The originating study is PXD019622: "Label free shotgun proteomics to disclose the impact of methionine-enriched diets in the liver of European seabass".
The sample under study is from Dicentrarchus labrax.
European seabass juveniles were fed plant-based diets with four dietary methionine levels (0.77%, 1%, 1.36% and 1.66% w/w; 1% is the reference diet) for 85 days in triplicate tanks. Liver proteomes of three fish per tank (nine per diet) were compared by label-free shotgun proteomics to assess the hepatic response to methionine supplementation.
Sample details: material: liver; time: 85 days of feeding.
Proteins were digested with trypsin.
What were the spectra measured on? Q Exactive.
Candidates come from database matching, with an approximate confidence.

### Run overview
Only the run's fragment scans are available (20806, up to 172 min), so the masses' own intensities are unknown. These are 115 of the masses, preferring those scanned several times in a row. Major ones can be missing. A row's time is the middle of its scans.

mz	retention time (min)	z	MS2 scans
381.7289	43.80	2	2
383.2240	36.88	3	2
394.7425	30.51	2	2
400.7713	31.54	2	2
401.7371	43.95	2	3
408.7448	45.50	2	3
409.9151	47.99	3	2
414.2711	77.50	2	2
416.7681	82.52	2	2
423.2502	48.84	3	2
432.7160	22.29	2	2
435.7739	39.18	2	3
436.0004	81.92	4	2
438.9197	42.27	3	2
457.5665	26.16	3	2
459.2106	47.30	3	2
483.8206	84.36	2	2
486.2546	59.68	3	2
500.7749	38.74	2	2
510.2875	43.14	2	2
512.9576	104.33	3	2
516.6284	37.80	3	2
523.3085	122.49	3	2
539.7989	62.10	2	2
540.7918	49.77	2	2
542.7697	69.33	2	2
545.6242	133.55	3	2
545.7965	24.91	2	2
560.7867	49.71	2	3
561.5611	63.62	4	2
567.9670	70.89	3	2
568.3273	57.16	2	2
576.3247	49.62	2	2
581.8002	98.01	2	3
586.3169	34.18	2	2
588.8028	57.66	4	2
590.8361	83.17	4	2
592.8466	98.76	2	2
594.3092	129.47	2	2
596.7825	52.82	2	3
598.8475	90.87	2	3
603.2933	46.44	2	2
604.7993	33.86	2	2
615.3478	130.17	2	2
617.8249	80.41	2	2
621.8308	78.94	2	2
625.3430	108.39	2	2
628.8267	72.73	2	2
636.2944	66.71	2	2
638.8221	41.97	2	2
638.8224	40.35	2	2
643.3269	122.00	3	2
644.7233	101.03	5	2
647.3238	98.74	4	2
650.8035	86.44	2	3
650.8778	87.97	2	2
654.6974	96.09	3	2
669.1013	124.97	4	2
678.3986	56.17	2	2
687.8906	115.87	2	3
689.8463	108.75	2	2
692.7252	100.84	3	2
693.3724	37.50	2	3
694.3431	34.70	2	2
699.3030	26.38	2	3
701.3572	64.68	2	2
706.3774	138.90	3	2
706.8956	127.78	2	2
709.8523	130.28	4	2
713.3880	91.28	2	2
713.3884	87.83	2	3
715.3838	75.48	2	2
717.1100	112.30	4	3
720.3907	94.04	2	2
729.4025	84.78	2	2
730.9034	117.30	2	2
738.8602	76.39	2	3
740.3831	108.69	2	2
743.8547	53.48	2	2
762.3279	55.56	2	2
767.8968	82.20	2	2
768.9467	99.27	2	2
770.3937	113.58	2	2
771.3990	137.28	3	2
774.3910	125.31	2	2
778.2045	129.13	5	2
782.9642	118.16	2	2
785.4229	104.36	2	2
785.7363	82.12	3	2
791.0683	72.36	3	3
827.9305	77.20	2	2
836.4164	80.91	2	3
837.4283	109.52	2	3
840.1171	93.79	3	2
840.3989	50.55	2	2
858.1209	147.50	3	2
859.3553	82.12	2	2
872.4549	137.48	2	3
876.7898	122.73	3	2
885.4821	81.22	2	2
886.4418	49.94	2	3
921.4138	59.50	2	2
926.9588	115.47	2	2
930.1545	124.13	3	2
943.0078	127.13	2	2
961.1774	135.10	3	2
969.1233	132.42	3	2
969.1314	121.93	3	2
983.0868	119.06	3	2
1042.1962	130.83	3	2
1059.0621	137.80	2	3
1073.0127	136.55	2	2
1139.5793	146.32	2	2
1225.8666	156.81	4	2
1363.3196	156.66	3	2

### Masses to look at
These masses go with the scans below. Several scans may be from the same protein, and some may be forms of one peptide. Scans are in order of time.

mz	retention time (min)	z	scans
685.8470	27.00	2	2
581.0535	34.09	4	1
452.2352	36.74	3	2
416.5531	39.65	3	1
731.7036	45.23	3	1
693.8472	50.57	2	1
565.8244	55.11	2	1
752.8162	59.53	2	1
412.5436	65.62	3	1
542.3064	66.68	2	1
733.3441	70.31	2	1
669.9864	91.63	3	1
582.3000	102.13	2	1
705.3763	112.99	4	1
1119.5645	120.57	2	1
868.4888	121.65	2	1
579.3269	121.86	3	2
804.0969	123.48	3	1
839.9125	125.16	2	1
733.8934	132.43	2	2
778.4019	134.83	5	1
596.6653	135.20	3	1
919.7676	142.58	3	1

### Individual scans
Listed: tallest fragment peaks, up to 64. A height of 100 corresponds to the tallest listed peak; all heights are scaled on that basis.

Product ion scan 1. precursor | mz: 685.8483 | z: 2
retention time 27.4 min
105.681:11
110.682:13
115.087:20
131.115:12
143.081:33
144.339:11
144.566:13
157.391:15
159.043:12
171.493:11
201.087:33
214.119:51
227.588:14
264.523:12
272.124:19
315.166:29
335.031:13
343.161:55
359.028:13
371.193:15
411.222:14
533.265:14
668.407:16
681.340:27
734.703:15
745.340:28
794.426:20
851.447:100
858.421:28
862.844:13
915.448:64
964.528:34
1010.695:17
Peak labels:
  851.45 y8-CH4SO
  915.45 y8
  343.16 b4
  214.12 b3
  964.53 y9-CH4SO
  143.08 b2
  315.17 a4
  745.34 y6
  858.42 y7
  681.34 y6-CH4SO
  115.09 a2
  794.43 y7-CH4SO
  272.12 int(AAE)
  371.19 int(AEIG)
Peptide call: AAAEIGINATHM[Oxidation]R
Estimated probability: 0.99
From: C-1-tetrahydrofolate synthase, cytoplasmic (A0A8C4EMD1)

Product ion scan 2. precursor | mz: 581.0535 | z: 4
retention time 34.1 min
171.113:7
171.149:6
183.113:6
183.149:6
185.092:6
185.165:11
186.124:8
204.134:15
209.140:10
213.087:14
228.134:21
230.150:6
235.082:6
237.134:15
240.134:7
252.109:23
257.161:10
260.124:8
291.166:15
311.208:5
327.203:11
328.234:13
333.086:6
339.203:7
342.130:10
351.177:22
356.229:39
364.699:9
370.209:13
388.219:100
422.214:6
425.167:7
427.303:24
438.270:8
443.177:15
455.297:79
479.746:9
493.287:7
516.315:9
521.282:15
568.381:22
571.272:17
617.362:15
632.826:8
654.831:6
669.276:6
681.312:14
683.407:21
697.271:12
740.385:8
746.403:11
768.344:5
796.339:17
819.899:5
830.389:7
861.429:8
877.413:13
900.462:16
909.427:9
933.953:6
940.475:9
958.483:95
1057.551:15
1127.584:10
Peak labels:
  388.22 y4
  958.48 y9
  455.30 b5
  356.23 b4
  427.30 a5
  252.11 int(NH)
  351.18 int(NHV)
  568.38 b6
  683.41 b7
  228.13 int(IN)
  571.27 int(PDETK)
  900.46 b9
  291.17 y3
  443.18 int(PDET)
  617.36 y6
  1057.55 y10
  204.13 y2
  237.13 int(HV)
  213.09 int(PD)
  370.21 y4-H2O
  877.41 y16 2+
  328.23 a4
  327.20 int(TKP)
  746.40 y7
  1127.58 b11
  209.14 int(HV-CO)
  342.13 int(PDE)
  257.16 b3
  479.75 y9 2+
  940.48 y9-H2O
  516.32 y5
  364.70 y7-H2O 2+
  861.43 y8
  632.83 b12 2+
  438.27 b5-NH3
  186.12 b2
  240.13 b3-NH3
  339.20 b4-NH3
  171.11 int(AV)
  933.95 y17 2+
  654.83 y12 2+
  422.21 int(GINH)
  333.09 int(DC[Carbamidomethyl]G)
  185.09 int(PS)
  230.15 int(TK)
  819.90 y15 2+
Peptide call: KGAVVIDC[Carbamidomethyl]GINHVPDETKPSGK
Estimated probability: 0.99
From: C-1-tetrahydrofolate synthase, cytoplasmic (A0A8C4EMD1)

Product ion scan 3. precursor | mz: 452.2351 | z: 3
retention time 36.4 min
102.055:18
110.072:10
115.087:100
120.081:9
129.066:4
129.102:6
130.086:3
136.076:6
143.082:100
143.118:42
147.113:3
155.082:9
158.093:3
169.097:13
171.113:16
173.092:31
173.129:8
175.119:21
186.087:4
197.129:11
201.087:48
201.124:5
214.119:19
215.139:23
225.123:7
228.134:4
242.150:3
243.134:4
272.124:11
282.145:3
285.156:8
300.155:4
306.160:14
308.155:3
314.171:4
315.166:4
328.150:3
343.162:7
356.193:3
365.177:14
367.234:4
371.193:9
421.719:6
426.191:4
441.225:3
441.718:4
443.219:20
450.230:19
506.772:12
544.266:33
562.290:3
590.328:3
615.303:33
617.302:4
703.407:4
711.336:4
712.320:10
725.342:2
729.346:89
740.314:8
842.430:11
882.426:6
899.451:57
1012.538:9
Compared with scan 1, the neutral mass is about 16.00 Da lighter. Recurring here: that scan's b2, b3 and b4. Shifted by that mass: scan 1's y6 to 729.35, y7 to 842.43, y8 to 899.45.
Peak labels:
  143.08 b2
  115.09 a2
  729.35 y6
  899.45 y8
  201.09 int(AE)
  143.12 int(IG-CO)
  615.30 y5
  544.27 y4
  173.09 int(AT)
  215.14 int(EI-CO)
  175.12 y1
  443.22 y3
  450.23 y8 2+
  214.12 b3
  102.06 immonium E
  171.11 int(IG)
  306.16 y2
  365.18 y6 2+
  506.77 y9 2+
  842.43 y7
  272.12 int(AAE)
  110.07 immonium H
  712.32 y6-NH3
  1012.54 y9
  155.08 int(AT-H2O)
  371.19 int(AEIG)
  285.16 int(GIN)
  343.16 b4
  225.12 int(EI-H2O)
  421.72 y7 2+
  882.43 y8-NH3
  315.17 a4
  300.16 int(EIG)
  426.19 y3-NH3
  228.13 int(IN)
  243.13 int(EI)
  441.72 y8-NH3 2+
  314.17 int(AEI)
  711.34 y6-H2O
  186.09 int(NA)
  356.19 int(GINA)
  562.29 y10-H2O 2+
  158.09 y1-NH3
  282.15 int(EIG-H2O)
  441.23 y8-H2O 2+
  308.16 y5 2+
Peptide call: AAAEIGINATHMR
Estimated probability: 0.99
From: C-1-tetrahydrofolate synthase, cytoplasmic (A0A8C4EMD1)

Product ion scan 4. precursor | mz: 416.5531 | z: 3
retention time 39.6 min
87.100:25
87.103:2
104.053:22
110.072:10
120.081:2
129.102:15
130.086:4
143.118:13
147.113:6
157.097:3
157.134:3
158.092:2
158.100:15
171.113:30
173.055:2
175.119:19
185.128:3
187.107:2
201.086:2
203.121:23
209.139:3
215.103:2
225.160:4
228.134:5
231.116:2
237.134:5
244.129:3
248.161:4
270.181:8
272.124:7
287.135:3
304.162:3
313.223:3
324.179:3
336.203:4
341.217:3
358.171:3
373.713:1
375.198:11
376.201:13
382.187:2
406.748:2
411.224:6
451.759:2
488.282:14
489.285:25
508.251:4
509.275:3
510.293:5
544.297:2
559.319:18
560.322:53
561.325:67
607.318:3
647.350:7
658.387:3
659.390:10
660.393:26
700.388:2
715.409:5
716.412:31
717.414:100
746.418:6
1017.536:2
Peak labels:
  203.12 a2
  104.05 immonium M
  129.10 y1-H2O
  110.07 immonium H
  647.35 y5
  411.22 y3
  746.42 y6
  147.11 y1
  510.29 y4
  130.09 y1-NH3
  248.16 y2
  324.18 y5 2+
  509.28 y9 2+
  231.12 b2
  451.76 y8 2+
  1017.54 y9
  373.71 y6 2+
Peptide call: MVDGVVHVYTK
Estimated probability: 0.99
From: AMP deaminase (ampd2a, A0A8C4I0F2)

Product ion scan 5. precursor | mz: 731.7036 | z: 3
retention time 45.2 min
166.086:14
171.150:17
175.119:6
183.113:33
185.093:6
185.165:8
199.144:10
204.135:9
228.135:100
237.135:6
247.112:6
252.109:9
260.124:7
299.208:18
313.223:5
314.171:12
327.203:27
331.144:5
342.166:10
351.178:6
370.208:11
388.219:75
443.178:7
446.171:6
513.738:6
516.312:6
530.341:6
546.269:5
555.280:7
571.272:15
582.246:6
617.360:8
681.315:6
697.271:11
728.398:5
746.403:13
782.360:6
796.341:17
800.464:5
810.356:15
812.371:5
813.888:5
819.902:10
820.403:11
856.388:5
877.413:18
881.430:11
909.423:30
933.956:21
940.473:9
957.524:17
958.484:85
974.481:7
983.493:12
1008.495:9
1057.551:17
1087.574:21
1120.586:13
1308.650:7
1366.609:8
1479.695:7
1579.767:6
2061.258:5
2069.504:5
Compared with scan 2, this peptide measures about 128.10 Da lighter. The peaks in common include that scan's y5, y6, y7, y9, y10, y15 2+, y16 2+ and y17 2+. Shifted by that mass: that scan's b4 to 228.14 (b3 here), b5 to 327.20 (b4 here).
Peak labels:
  228.14 b3
  958.48 y9
  388.22 y4
  327.20 b4
  933.96 y17 2+
  877.41 y16 2+
  299.21 a4
  1057.55 y10
  171.15 int(VV-CO)
  571.27 int(PDETK)
  746.40 y7
  983.49 y18 2+
  370.21 y4-H2O
  820.40 y15 2+ iso1
  199.14 int(VV)
  819.90 y15 2+
  940.47 y9-H2O
  204.14 y2
  252.11 int(NH)
  617.36 y6
  1308.65 y12
  974.48 y18-H2O 2+
  443.18 int(PDET)
  351.18 int(NHV)
  185.09 int(PS)
  446.17 int(IDC[Carbamidomethyl]G)
  516.31 y5
  237.14 int(HV)
  331.14 int(C[Carbamidomethyl]GI)
  728.40 y7-H2O
Peptide call: GAVVIDC[Carbamidomethyl]GINHVPDETKPSGK
Estimated probability: 0.99
From: C-1-tetrahydrofolate synthase, cytoplasmic (A0A8C4EMD1)

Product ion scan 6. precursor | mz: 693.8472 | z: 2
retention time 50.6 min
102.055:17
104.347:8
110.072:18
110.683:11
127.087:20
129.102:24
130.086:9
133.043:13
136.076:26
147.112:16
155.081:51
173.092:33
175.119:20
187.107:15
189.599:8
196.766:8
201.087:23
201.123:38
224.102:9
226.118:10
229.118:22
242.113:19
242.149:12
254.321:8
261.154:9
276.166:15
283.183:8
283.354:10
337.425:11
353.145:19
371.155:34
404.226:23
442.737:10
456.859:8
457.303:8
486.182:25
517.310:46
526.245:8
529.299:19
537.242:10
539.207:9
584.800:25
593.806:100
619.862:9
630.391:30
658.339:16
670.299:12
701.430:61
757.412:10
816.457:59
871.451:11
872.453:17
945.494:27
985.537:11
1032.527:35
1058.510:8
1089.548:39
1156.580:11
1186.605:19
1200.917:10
Peak labels:
  593.81 y11 2+
  701.43 y6
  816.46 y7
  155.08 int(PG)
  517.31 y4
  1089.55 y10
  1032.53 y9
  371.16 int(EPGS)
  173.09 a2
  630.39 y5
  945.49 y8
  584.80 y11-H2O 2+
  486.18 int(PGSED)
  201.09 b2
  404.23 y3
  175.12 y1
  127.09 int(PG-CO)
  1186.61 y11
  242.11 int(PGS)
  102.06 immonium E
  276.17 y2
  242.15 int(LQ)
  224.10 int(PGS-H2O)
Peptide call: AEPGSEDAILQTR
Estimated probability: 0.99
From: Ubiquitin-like-conjugating enzyme ATG3 (atg3, A0A8P4K1V3)

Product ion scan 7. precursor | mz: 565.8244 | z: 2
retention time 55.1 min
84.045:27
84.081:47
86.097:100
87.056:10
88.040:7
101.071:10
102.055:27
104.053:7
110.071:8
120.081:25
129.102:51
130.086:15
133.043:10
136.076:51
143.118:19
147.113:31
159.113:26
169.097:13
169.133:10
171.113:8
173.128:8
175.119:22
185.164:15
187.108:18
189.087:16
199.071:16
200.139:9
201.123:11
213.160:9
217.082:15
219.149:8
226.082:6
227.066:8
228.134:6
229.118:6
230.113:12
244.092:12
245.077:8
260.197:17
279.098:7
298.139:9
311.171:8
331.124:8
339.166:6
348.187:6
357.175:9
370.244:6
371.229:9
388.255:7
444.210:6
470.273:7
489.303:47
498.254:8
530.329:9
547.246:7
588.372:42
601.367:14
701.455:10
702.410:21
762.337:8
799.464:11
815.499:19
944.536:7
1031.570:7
Peak labels:
  86.10 immonium L/I
  129.10 y1-H2O
  489.30 y4
  84.08 immonium K-NH3
  588.37 y5
  147.11 y1
  102.06 immonium E
  84.05 immonium E-H2O
  159.11 a2
  815.50 y7
  187.11 b2
  260.20 y2
  130.09 y1-NH3
  169.10 b2-H2O
  87.06 immonium N
  701.46 y6
  101.07 immonium Q
  357.18 int(ENL)
  298.14 b3-H2O
  371.23 y3-NH3
  331.12 int(SEN)
  1031.57 y9
  944.54 y8
  388.26 y3
  370.24 y3-H2O
  339.17 int(ENL-H2O)
  444.21 int(SENL)
Peptide call: VSENLVTQLK
Estimated probability: 0.99
From: Interleukin enhancer binding factor 3b (ilf3b, A0A8C4HCG3)

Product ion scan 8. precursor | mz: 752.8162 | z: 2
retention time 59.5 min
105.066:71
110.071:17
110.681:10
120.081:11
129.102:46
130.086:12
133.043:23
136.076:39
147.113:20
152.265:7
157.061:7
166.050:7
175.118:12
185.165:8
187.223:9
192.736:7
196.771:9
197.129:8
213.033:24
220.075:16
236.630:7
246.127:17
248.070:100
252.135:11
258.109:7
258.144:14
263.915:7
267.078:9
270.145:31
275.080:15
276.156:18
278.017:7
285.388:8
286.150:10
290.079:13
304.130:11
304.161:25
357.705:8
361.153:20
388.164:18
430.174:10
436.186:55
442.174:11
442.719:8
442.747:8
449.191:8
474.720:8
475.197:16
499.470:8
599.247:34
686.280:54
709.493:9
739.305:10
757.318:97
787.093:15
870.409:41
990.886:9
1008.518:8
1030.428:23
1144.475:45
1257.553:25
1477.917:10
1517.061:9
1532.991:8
Peak labels:
  248.07 b2
  757.32 y6
  436.19 y3
  686.28 y5
  129.10 y1-H2O
  1144.48 y9
  870.41 y7
  136.08 immonium Y
  599.25 y4
  1257.55 y10
  1030.43 y8
  133.04 immonium C(cam)
  361.15 b3
  147.11 y1
  388.16 int(C[Carbamidomethyl]LN)
  276.16 y2
  220.08 a2
  475.20 b4
  275.08 int(NC[Carbamidomethyl])
  258.14 y2-H2O
  290.08 int(C[Carbamidomethyl]E)
  130.09 y1-NH3
  739.31 y6-H2O
Peptide call: SC[Carbamidomethyl]LNC[Carbamidomethyl]LASYC[Carbamidomethyl]EK
Estimated probability: 0.99
From: FinTRIM family, member 82 (ftr82, A0A8P4GAA8)

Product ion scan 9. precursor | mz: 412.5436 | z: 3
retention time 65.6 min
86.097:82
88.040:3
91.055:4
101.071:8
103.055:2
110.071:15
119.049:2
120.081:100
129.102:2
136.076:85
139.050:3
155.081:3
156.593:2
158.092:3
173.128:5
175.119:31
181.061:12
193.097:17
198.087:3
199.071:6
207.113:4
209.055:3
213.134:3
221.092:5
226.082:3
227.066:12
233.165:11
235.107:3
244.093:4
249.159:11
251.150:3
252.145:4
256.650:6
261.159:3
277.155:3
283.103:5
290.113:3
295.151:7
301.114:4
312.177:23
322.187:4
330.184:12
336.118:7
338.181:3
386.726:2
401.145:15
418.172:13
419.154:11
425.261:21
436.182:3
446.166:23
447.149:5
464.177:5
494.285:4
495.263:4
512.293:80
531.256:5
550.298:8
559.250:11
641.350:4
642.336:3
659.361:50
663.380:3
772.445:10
Peak labels:
  120.08 immonium F
  136.08 immonium Y
  86.10 immonium L/I
  512.29 y4
  659.36 y5
  175.12 y1
  312.18 y2
  446.17 b4-H2O
  425.26 y3
  193.10 int(GY-CO)
  110.07 immonium H
  330.18 y5 2+
  227.07 b2-NH3
  559.25 b5-H2O
  249.16 int(YI-CO)
  233.17 int(IF-CO)
  772.45 y6
  101.07 a1
  295.15 y2-NH3
  336.12 int(DGY)
  256.65 y4 2+
  464.18 b4
  221.09 int(GY)
  283.10 b3-H2O
  447.15 b4-NH3
  531.26 b9 2+
  207.11 int(FS-CO)
  494.29 y4-H2O
  641.35 y5-H2O
  495.26 y4-NH3
  301.11 b3
  244.09 b2
  642.34 y5-NH3
  261.16 int(IF)
  235.11 int(FS)
  88.04 immonium D
  158.09 y1-NH3
  277.16 int(YI)
  436.18 a4
  251.15 int(LH)
  338.18 int(SLH)
  226.08 b2-H2O
  213.13 y3 2+
  386.73 y6 2+
  156.59 y2 2+
Peptide call: QDGYIFSLHR
Estimated probability: 0.99
From: Cystatin fetuin-B-type domain-containing protein (A0A8P4G3X5)

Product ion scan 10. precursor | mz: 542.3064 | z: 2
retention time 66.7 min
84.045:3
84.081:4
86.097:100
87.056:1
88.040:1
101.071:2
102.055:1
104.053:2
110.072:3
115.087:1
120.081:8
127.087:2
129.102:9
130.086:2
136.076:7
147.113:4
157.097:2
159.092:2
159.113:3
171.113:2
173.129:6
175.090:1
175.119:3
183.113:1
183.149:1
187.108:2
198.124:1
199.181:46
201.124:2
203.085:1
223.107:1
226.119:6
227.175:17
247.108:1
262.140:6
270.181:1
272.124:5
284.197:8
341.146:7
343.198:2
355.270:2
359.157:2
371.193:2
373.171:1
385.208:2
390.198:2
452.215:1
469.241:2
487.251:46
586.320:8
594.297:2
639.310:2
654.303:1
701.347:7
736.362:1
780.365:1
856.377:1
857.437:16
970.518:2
Peak labels:
  86.10 immonium L/I
  487.25 y4
  199.18 a2
  227.18 b2
  857.44 y8
  129.10 y1-H2O
  586.32 y5
  284.20 b3
  341.15 int(PQD)
  701.35 y6
  226.12 int(PQ)
  262.14 y2
  272.12 int(GVD)
  84.08 immonium K-NH3
  147.11 y1
  84.05 immonium Q-NH3
  469.24 y4-H2O
  101.07 immonium Q
  171.11 int(LG)
  371.19 int(GVDV)
  390.20 y3
  385.21 int(LGVD)
  970.52 y9
  130.09 y1-NH3
  157.10 int(GV)
  270.18 int(LGV)
  373.17 y3-NH3
  198.12 int(PQ-CO)
  88.04 immonium D
Peptide call: ILGVDVPQDK
Estimated probability: 0.99
From: glutathione transferase (gstt1b, A0A8P4KIW5)

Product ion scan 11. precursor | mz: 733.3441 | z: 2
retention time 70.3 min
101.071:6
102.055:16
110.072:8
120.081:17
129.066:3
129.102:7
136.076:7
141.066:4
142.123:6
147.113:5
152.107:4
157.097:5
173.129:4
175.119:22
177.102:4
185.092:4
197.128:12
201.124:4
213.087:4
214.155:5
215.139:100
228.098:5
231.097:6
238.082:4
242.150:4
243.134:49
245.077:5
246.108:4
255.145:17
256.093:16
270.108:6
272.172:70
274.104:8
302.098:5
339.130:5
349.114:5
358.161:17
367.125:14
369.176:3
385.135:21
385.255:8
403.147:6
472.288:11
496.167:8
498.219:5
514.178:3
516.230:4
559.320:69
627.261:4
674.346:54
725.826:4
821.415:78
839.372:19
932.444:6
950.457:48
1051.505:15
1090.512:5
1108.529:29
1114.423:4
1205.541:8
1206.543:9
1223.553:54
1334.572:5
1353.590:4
Peak labels: none
Peptide call: not identified

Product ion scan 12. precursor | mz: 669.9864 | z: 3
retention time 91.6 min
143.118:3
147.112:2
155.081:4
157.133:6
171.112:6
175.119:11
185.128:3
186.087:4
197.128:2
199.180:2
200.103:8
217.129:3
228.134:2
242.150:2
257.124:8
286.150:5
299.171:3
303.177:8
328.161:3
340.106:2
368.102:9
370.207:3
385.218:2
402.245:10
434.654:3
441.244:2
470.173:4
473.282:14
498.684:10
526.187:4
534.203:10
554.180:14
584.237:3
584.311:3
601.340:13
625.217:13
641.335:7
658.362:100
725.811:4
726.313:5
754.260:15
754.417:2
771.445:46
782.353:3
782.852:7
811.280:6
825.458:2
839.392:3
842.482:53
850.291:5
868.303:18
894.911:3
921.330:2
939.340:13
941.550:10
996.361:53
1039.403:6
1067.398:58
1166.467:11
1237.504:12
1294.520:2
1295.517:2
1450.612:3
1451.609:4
Peak labels:
  658.36 y6
  1067.40 b11
  996.36 b10
  842.48 y8
  771.45 y7
  868.30 b8
  754.26 b6
  554.18 b4
  473.28 y4
  625.22 b5
  601.34 y5
  939.34 b9
  1237.50 b13
  175.12 y1
  1166.47 b12
  941.55 y9
  402.25 y3
  498.68 b10 2+
  534.20 b11 2+
  368.10 b3
  200.10 int(QA)
  303.18 y2
  257.12 int(GQA)
  641.34 y6-NH3
  157.13 int(AL-CO)
  171.11 int(AV)
  811.28 b7
  1039.40 a11
  286.15 y2-NH3
  850.29 b8-H2O
  470.17 b9 2+
  186.09 int(GQ)
  526.19 a4
  299.17 int(LGQ)
  143.12 int(AV-CO)
  370.21 int(ALGQ)
  434.65 b8 2+
  185.13 int(AL)
  584.31 y5-NH3
  242.15 int(AVA)
  228.13 int(VQ)
  754.42 y7-NH3
  921.33 b9-H2O
  825.46 y8-NH3
  340.11 a3
  385.22 y3-NH3
Peptide call: C[Pyro-carbamidomethyl]SHWAEGGAGAVALGQAVQR
Estimated probability: 0.70
Also possible: other (0.30)
From: C-1-tetrahydrofolate synthase, cytoplasmic (A0A8C4EMD1), if the peptide is right

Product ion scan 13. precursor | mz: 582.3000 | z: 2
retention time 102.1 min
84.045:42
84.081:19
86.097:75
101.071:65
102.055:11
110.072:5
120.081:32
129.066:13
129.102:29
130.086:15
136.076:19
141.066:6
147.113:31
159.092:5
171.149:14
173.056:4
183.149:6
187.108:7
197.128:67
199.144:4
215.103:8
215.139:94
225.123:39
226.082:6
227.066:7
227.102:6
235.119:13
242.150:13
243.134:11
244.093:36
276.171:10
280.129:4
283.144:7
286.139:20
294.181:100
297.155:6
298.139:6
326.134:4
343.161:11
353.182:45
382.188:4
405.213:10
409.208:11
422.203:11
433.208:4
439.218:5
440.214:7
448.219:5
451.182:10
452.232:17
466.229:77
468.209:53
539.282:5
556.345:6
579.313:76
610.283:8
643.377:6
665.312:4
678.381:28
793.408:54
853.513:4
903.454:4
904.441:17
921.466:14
Peak labels:
  294.18 y2
  86.10 immonium L/I
  101.07 a1
  793.41 y6
  353.18 b3-H2O
  84.05 immonium E-H2O
  225.12 b2-NH3
  120.08 immonium F
  147.11 y1
  129.10 y1-H2O
  84.08 immonium K-NH3
  904.44 y7-H2O
  130.09 y1-NH3
  242.15 b2
  102.06 immonium E
  276.17 y2-H2O
  610.28 b5-H2O
Peptide call: QLEQEELFK
Estimated probability: 0.45
Also possible: QELQEELFK (0.15); other (0.40)

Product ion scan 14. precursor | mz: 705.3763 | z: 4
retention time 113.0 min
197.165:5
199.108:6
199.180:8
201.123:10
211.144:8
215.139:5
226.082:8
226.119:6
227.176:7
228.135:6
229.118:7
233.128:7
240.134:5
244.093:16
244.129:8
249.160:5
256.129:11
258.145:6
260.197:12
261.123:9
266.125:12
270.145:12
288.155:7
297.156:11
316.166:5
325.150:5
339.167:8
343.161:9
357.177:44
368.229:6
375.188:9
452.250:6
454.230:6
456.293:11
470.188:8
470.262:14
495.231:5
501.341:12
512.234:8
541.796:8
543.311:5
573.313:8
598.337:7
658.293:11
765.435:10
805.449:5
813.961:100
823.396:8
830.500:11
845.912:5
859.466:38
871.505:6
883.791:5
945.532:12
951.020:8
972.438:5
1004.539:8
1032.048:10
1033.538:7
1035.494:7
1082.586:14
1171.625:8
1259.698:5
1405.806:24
Peak labels:
  1405.81 y12
  1082.59 y9
  260.20 y2
  501.34 y4
  945.53 y8
  830.50 y7
  297.16 b4-H2O
  1032.05 y17 2+
  541.80 y9 2+
  598.34 y10 2+
  258.15 b3
  240.13 b3-H2O
Peptide call: GLSGVENVYTQHQPLLHDTLDQLIK
Estimated probability: 0.90
From: Vacuolar protein sorting-associated protein 45 (vps45, A0A8P4KHB2)

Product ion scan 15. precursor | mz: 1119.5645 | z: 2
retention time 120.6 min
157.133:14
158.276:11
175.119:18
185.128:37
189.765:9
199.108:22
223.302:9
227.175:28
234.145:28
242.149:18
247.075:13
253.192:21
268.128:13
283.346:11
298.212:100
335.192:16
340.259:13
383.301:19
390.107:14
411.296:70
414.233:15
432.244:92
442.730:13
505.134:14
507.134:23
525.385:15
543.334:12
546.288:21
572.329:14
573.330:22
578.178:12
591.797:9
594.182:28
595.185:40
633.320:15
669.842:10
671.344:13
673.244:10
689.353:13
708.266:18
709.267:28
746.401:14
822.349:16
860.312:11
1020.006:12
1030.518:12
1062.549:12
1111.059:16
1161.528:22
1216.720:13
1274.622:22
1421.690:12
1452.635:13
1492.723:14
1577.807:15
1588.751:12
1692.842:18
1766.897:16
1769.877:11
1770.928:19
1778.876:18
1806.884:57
Peak labels:
  432.24 y4
  1806.88 b16
  234.15 y2
  1161.53 b10
  1274.62 b11
  546.29 y5
  1692.84 b15
  1111.06 prec-NH3 2+
  335.19 y3
  414.23 y4-H2O
  633.32 y6
  746.40 y7
  1492.72 b13
  247.08 b2
  1421.69 b12
Peptide call: DMASFNERPIIFALSNPTSK
Estimated probability: 0.99
From: Malic enzyme (me1, A0A8C4ECX1)

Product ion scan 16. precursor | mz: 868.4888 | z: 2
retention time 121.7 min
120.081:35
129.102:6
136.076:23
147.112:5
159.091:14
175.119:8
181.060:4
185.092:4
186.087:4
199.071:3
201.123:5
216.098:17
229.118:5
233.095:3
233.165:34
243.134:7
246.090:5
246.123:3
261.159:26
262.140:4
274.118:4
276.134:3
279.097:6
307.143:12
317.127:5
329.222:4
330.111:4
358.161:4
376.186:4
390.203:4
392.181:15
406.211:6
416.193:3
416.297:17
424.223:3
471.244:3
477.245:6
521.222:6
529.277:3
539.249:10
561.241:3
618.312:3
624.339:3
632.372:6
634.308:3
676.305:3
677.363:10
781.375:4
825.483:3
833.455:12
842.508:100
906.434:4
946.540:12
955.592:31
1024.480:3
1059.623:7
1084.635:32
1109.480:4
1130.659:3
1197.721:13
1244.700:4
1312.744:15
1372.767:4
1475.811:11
Peak labels:
  842.51 y7
  120.08 immonium F
  233.17 a2
  1084.64 y9
  955.59 y8
  261.16 b2
  136.08 immonium Y
  416.30 y3
  392.18 int(LYD)
  1312.74 y11
  1197.72 y10
  1475.81 y12
  539.25 b4
  175.12 y1
  243.13 int(LE)
  521.22 int(YDLE)
  406.21 b3-H2O
  279.10 int(YD)
  632.37 y5
  229.12 int(DL)
  201.12 int(DL-CO)
  358.16 int(DLE)
  781.38 b6
  825.48 y7-NH3
  424.22 b3
  471.24 int(DLEL)
Peptide call: FLYDLELPITDKIR
Estimated probability: 0.99
From: C-1-tetrahydrofolate synthase, cytoplasmic (A0A8C4EMD1)
Probable co-eluting peptide: SQFGANAILGVSLAVC[Carbamidomethyl]K, charge 2, m/z 867.96; its peaks: y1 147.11, b2 216.10, y2 307.14, y4 477.25, b7 676.31, y6 677.36, y8 833.46, y9 946.54, y10 1059.62, y11 1130.66, y12 1244.70, y14 1372.77

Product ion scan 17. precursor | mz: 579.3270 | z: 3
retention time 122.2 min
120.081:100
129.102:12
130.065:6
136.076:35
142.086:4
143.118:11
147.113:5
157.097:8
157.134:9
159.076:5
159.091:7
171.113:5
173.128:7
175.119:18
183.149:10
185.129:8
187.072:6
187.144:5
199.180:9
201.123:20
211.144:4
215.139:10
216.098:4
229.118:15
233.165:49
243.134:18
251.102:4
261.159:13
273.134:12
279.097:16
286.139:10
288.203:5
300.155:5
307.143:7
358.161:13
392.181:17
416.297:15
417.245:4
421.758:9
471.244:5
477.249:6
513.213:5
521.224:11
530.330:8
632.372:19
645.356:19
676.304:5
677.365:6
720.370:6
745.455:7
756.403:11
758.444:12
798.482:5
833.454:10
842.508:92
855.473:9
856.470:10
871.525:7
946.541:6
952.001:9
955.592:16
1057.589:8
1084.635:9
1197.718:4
The same neutral mass as scan 16, at another charge. Shared peaks include that scan's b2, y1, y3, y5, y7, y8, y9 and y10.
Peak labels:
  120.08 immonium F
  842.51 y7
  233.17 a2
  136.08 immonium Y
  201.12 int(DL-CO)
  632.37 y5
  243.13 int(LE)
  175.12 y1
  392.18 int(LYD)
  955.59 y8
  279.10 int(YD)
  416.30 y3
  229.12 int(DL)
  261.16 b2
  358.16 int(DLE)
  521.22 int(YDLE)
  183.15 int(LP-CO)
  215.14 int(IT)
  1084.64 y9
  421.76 y7 2+
  745.46 y6
  187.14 int(IT-CO)
  471.24 int(DLEL)
  288.20 y2
  211.14 int(LP)
  1197.72 y10
  251.10 int(YD-CO)
Peptide call: FLYDLELPITDKIR
Estimated probability: 0.99
From: C-1-tetrahydrofolate synthase, cytoplasmic (A0A8C4EMD1)

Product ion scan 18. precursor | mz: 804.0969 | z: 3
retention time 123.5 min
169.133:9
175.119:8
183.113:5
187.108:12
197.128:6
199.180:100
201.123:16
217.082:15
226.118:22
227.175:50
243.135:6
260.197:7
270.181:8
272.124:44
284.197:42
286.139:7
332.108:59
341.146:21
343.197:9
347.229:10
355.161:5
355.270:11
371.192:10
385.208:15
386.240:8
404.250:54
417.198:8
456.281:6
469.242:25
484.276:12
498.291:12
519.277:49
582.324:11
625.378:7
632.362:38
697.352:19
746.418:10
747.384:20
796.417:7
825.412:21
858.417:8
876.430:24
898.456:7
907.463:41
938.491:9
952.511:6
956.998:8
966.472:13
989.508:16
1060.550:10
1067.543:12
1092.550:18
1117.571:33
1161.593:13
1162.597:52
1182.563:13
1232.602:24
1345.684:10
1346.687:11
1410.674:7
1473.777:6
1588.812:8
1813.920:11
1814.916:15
Relative to scan 10, the neutral mass is about 1326.67 Da heavier. Shared peaks include that scan's b2 and b3. Moved by the same mass: that scan's y1 to 1473.78 (y14 here), y2 to 1588.81 (y15 here), y4 to 1813.92 (y17 here).
Peak labels:
  199.18 a2
  404.25 y4
  227.18 b2
  519.28 y5
  272.12 int(GVD)
  284.20 b3
  907.46 y17 2+
  632.36 y6
  1117.57 y11
  469.24 int(PQDK)
  876.43 y8
  1232.60 y12
  226.12 int(PQ)
  341.15 int(PQD)
  747.38 y7
  697.35 int(PQDKLD)
  1092.55 y21 2+
  201.12 int(SL)
  989.51 y9
  1814.92 y17 iso1
  385.21 int(LGVD)
  498.29 b5
  582.32 int(PQDKL)
  1813.92 y17
  1346.69 y13 iso1
  1345.68 y13
  347.23 y3
  371.19 int(GVDV)
  1060.55 y10
  169.13 int(VP-CO)
  957.00 y18 2+
  386.24 y4-H2O
  270.18 int(LGV)
  858.42 y8-H2O
  1588.81 y15
  898.46 y17-H2O 2+
  286.14 int(LDG)
  260.20 y2
  1473.78 y14
  197.13 int(VP)
  243.14 int(LE)
  183.11 int(SL-H2O)
Peptide call: ILGVDVPQDKLDGALEDLN[Deamidated]GSLK
Estimated probability: 0.99
From: glutathione transferase (gstt1b, A0A8P4KIW5)

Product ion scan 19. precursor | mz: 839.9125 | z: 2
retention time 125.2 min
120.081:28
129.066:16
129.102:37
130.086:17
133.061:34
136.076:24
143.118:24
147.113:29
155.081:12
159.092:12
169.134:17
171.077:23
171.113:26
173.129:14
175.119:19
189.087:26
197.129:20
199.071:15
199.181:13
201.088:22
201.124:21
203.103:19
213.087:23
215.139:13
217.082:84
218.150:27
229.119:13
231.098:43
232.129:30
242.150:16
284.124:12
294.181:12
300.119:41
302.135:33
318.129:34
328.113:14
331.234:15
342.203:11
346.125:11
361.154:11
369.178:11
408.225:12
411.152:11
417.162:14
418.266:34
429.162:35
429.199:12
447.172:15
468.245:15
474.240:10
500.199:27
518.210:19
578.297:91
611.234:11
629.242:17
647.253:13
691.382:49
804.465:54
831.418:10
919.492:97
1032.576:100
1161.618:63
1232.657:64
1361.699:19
Peak labels:
  1032.58 y9
  919.49 y8
  578.30 y5
  217.08 b2
  1232.66 y11
  1161.62 y10
  804.47 y7
  691.38 y6
  231.10 int(TE)
  300.12 b3-H2O
  129.10 y1-H2O
  429.16 b4-H2O
  318.13 b3
  418.27 y4
  302.14 int(TEA)
  147.11 y1
  218.15 y2
  500.20 b5-H2O
  189.09 a2
  213.09 int(TE-H2O)
  201.09 int(EA)
  201.12 y2-NH3
  518.21 b5
  1361.70 y12
  203.10 int(TE-CO)
  629.24 b6-H2O
  130.09 y1-NH3
  447.17 b4
  199.07 b2-H2O
  331.23 y3
  328.11 int(DTE-H2O)
  417.16 int(DTEA)
  229.12 int(LD)
  647.25 b6
  429.20 int(AELD)
  284.12 int(TEA-H2O)
  361.15 int(IC[Carbamidomethyl]S)
  342.20 int(LDL)
  346.13 int(DTE)
  474.24 int(LIC[Carbamidomethyl]S)
Peptide call: TDTEAELDLIC[Carbamidomethyl]SIAK
Estimated probability: 0.99
From: C-1-tetrahydrofolate synthase, cytoplasmic (A0A8C4EMD1)

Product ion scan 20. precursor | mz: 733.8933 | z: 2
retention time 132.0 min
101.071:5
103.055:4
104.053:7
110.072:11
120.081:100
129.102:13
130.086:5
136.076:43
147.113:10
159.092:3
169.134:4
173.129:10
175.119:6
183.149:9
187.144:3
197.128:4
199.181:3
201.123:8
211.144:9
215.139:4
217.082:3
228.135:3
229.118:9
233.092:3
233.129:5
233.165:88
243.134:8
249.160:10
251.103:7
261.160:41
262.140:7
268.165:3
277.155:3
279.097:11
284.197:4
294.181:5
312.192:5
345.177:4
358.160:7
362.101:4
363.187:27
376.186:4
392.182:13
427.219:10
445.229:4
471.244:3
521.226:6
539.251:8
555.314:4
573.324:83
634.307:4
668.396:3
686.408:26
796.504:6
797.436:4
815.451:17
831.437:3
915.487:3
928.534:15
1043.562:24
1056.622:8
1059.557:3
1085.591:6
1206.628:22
Relative to scan 17, this peptide measures about 269.19 Da lighter. Shared peaks include that scan's b2. Shifted by that mass: that scan's y3 to 147.11 (y1 here), y5 to 363.19 (y3 here), y7 to 573.32 (y5 here), y8 to 686.41 (y6 here), y9 to 815.45 (y7 here).
Peak labels:
  120.08 immonium F
  233.17 a2
  573.32 y5
  136.08 immonium Y
  261.16 b2
  363.19 y3
  686.41 y6
  1043.56 y9
  1206.63 y10
  815.45 y7
  928.53 y8
  392.18 int(LYD)
  129.10 y1-H2O
  279.10 int(YD)
  427.22 int(PITD)
  249.16 int(LY-CO)
  147.11 y1
  183.15 int(LP-CO)
  229.12 int(DL)
  211.14 int(LP)
  201.12 int(DL-CO)
  243.13 int(LE)
  539.25 b4
  358.16 int(DLE)
  262.14 y2
  251.10 int(YD-CO)
  521.23 int(YDLE)
  130.09 y1-NH3
  312.19 int(PIT)
  294.18 int(PIT-H2O)
  555.31 y5-H2O
  797.44 y7-H2O
  215.14 int(IT)
  197.13 int(IT-H2O)
  345.18 y3-H2O
  471.24 int(DLEL)
  217.08 int(TD)
  668.40 y6-H2O
  187.14 int(IT-CO)
  277.16 int(LY)
Peptide call: FLYDLELPITDK
Estimated probability: 0.99
From: C-1-tetrahydrofolate synthase, cytoplasmic (A0A8C4EMD1)

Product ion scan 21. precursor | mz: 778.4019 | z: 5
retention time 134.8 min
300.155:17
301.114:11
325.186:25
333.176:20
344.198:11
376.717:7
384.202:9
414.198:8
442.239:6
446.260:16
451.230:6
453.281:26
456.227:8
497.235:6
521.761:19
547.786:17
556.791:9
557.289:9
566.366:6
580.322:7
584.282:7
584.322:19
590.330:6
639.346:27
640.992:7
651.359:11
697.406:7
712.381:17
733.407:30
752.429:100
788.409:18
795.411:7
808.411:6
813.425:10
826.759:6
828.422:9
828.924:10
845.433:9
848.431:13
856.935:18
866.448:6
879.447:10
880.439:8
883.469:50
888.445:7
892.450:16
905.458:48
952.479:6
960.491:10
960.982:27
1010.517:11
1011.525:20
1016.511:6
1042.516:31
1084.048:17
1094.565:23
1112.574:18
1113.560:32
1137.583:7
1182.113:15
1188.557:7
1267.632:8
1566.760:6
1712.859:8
Peak labels:
  752.43 b7
  883.47 b8
  905.46 y9
  1113.56 y11
  1042.52 y10
  733.41 y7
  960.98 y19 2+
  639.35 b6
  453.28 int(IKPN)
  325.19 int(PNL)
  1094.57 b10-H2O
  333.18 y3
  1011.53 b9
  521.76 y10 2+
  856.94 y17 2+
  1112.57 b10
  788.41 y23 3+
  547.79 b10-H2O 2+
  1084.05 y21 2+
  300.16 b3
  892.45 y18 2+
  446.26 y4
  1182.11 y23 2+
  848.43 y8
  344.20 int(PVF)
  651.36 int(PVFVHA)
  1010.52 y20 2+
  301.11 int(EGN)
  828.92 y16 2+ iso1
  845.43 y25 3+
  557.29 b10 2+ iso1
  828.42 y16 2+
  556.79 b10 2+
  384.20 int(FVH)
  1712.86 y17
  414.20 int(LEGN)
  1267.63 y25 2+
  456.23 int(PNLM)
  640.99 y19 3+
  376.72 b7 2+
  580.32 int(PVFVH)
  888.45 y26 3+
  584.28 int(PNLMQ)
  866.45 b8-NH3
  442.24 b8 2+
Peptide call: DAIKPNLMQTLEGNPVFVHAGPFANIAHGN[Deamidated]SSILADK
Estimated probability: 0.98
From: C-1-tetrahydrofolate synthase, cytoplasmic (A0A8C4EMD1)

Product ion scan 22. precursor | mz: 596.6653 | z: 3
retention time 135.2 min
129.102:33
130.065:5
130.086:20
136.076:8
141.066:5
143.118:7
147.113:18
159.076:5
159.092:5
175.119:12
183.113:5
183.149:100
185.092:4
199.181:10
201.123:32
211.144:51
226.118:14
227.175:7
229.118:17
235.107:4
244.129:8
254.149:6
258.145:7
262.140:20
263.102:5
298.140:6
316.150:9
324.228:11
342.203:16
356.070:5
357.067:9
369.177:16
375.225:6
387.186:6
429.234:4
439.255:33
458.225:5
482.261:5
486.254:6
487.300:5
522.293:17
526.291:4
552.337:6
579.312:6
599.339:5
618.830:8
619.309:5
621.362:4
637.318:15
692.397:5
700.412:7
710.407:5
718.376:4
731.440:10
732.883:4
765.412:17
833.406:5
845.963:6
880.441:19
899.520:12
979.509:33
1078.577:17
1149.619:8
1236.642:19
Peak labels: none
Peptide call: unassigned

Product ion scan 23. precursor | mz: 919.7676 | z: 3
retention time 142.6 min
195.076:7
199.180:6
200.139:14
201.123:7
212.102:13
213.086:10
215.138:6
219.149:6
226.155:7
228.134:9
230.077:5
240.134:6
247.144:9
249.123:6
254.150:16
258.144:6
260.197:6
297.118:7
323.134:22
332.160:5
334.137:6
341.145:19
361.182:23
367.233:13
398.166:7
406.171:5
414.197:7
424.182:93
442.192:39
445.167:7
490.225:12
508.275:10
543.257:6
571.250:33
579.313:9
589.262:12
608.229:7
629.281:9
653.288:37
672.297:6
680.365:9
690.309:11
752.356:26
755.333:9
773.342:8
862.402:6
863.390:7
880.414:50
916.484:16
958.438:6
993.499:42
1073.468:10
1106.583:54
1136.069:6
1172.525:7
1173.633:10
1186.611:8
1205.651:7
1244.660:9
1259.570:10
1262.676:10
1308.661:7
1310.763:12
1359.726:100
Peak labels:
  361.18 y3
  200.14 a2
  1259.57 y11
  1073.47 y9
  228.13 b2
  629.28 y5
  1172.53 y10
  958.44 y8
Peptide call: QVFESMNLTAFDLSVDTLDMHADR selected as M+2
Estimated probability: 0.80
Also possible: other (0.20)
From: AMP deaminase (ampd2a, A0A8C4I0F2), if the peptide is right

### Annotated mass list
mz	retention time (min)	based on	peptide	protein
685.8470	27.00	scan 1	AAAEIGINATHM[Oxidation]R	C-1-tetrahydrofolate synthase, cytoplasmic (A0A8C4EMD1)
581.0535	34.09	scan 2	KGAVVIDC[Carbamidomethyl]GINHVPDETKPSGK	C-1-tetrahydrofolate synthase, cytoplasmic (A0A8C4EMD1)
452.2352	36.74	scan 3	AAAEIGINATHMR	C-1-tetrahydrofolate synthase, cytoplasmic (A0A8C4EMD1)
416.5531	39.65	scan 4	MVDGVVHVYTK	ampd2a
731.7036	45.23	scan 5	GAVVIDC[Carbamidomethyl]GINHVPDETKPSGK	C-1-tetrahydrofolate synthase, cytoplasmic (A0A8C4EMD1)
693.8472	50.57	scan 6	AEPGSEDAILQTR	atg3
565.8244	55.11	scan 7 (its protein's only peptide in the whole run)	VSENLVTQLK	ilf3b (rests on one peptide)
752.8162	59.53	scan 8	SC[Carbamidomethyl]LNC[Carbamidomethyl]LASYC[Carbamidomethyl]EK	ftr82
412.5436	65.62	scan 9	QDGYIFSLHR	Cystatin fetuin-B-type domain-containing protein (A0A8P4G3X5)
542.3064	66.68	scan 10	ILGVDVPQDK	gstt1b
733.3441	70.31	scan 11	unlabelled	-
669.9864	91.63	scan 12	C[Pyro-carbamidomethyl]SHWAEGGAGAVALGQAVQR (uncertain)	C-1-tetrahydrofolate synthase, cytoplasmic (A0A8C4EMD1), if the peptide is right
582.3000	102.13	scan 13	QLEQEELFK (only a guess)	-
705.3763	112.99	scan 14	GLSGVENVYTQHQPLLHDTLDQLIK	vps45
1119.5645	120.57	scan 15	DMASFNERPIIFALSNPTSK	me1
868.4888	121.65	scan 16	FLYDLELPITDKIR	C-1-tetrahydrofolate synthase, cytoplasmic (A0A8C4EMD1)
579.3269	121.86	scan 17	FLYDLELPITDKIR	C-1-tetrahydrofolate synthase, cytoplasmic (A0A8C4EMD1)
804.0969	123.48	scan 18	ILGVDVPQDKLDGALEDLN[Deamidated]GSLK	gstt1b
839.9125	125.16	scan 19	TDTEAELDLIC[Carbamidomethyl]SIAK	C-1-tetrahydrofolate synthase, cytoplasmic (A0A8C4EMD1)
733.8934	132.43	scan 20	FLYDLELPITDK	C-1-tetrahydrofolate synthase, cytoplasmic (A0A8C4EMD1)
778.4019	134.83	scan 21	DAIKPNLMQTLEGNPVFVHAGPFANIAHGN[Deamidated]SSILADK	C-1-tetrahydrofolate synthase, cytoplasmic (A0A8C4EMD1)
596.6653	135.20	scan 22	unlabelled	-
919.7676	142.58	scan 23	QVFESMNLTAFDLSVDTLDMHADR selected as M+2 (uncertain)	ampd2a, if the peptide is right

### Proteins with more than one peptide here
- Scans 1, 2, 3, 5, 16, 17, 19, 20 and 21: 7 peptides of C-1-tetrahydrofolate synthase, cytoplasmic (A0A8C4EMD1). These scans cover residues 85-97, 255-276, 643-679, 787-801 and 840-853 of its 961 residues. Scan 12 may belong here too.
- Scans 10 and 18: 2 peptides of glutathione transferase (gstt1b, A0A8P4KIW5). These scans cover residues 123-145 of its 241 residues.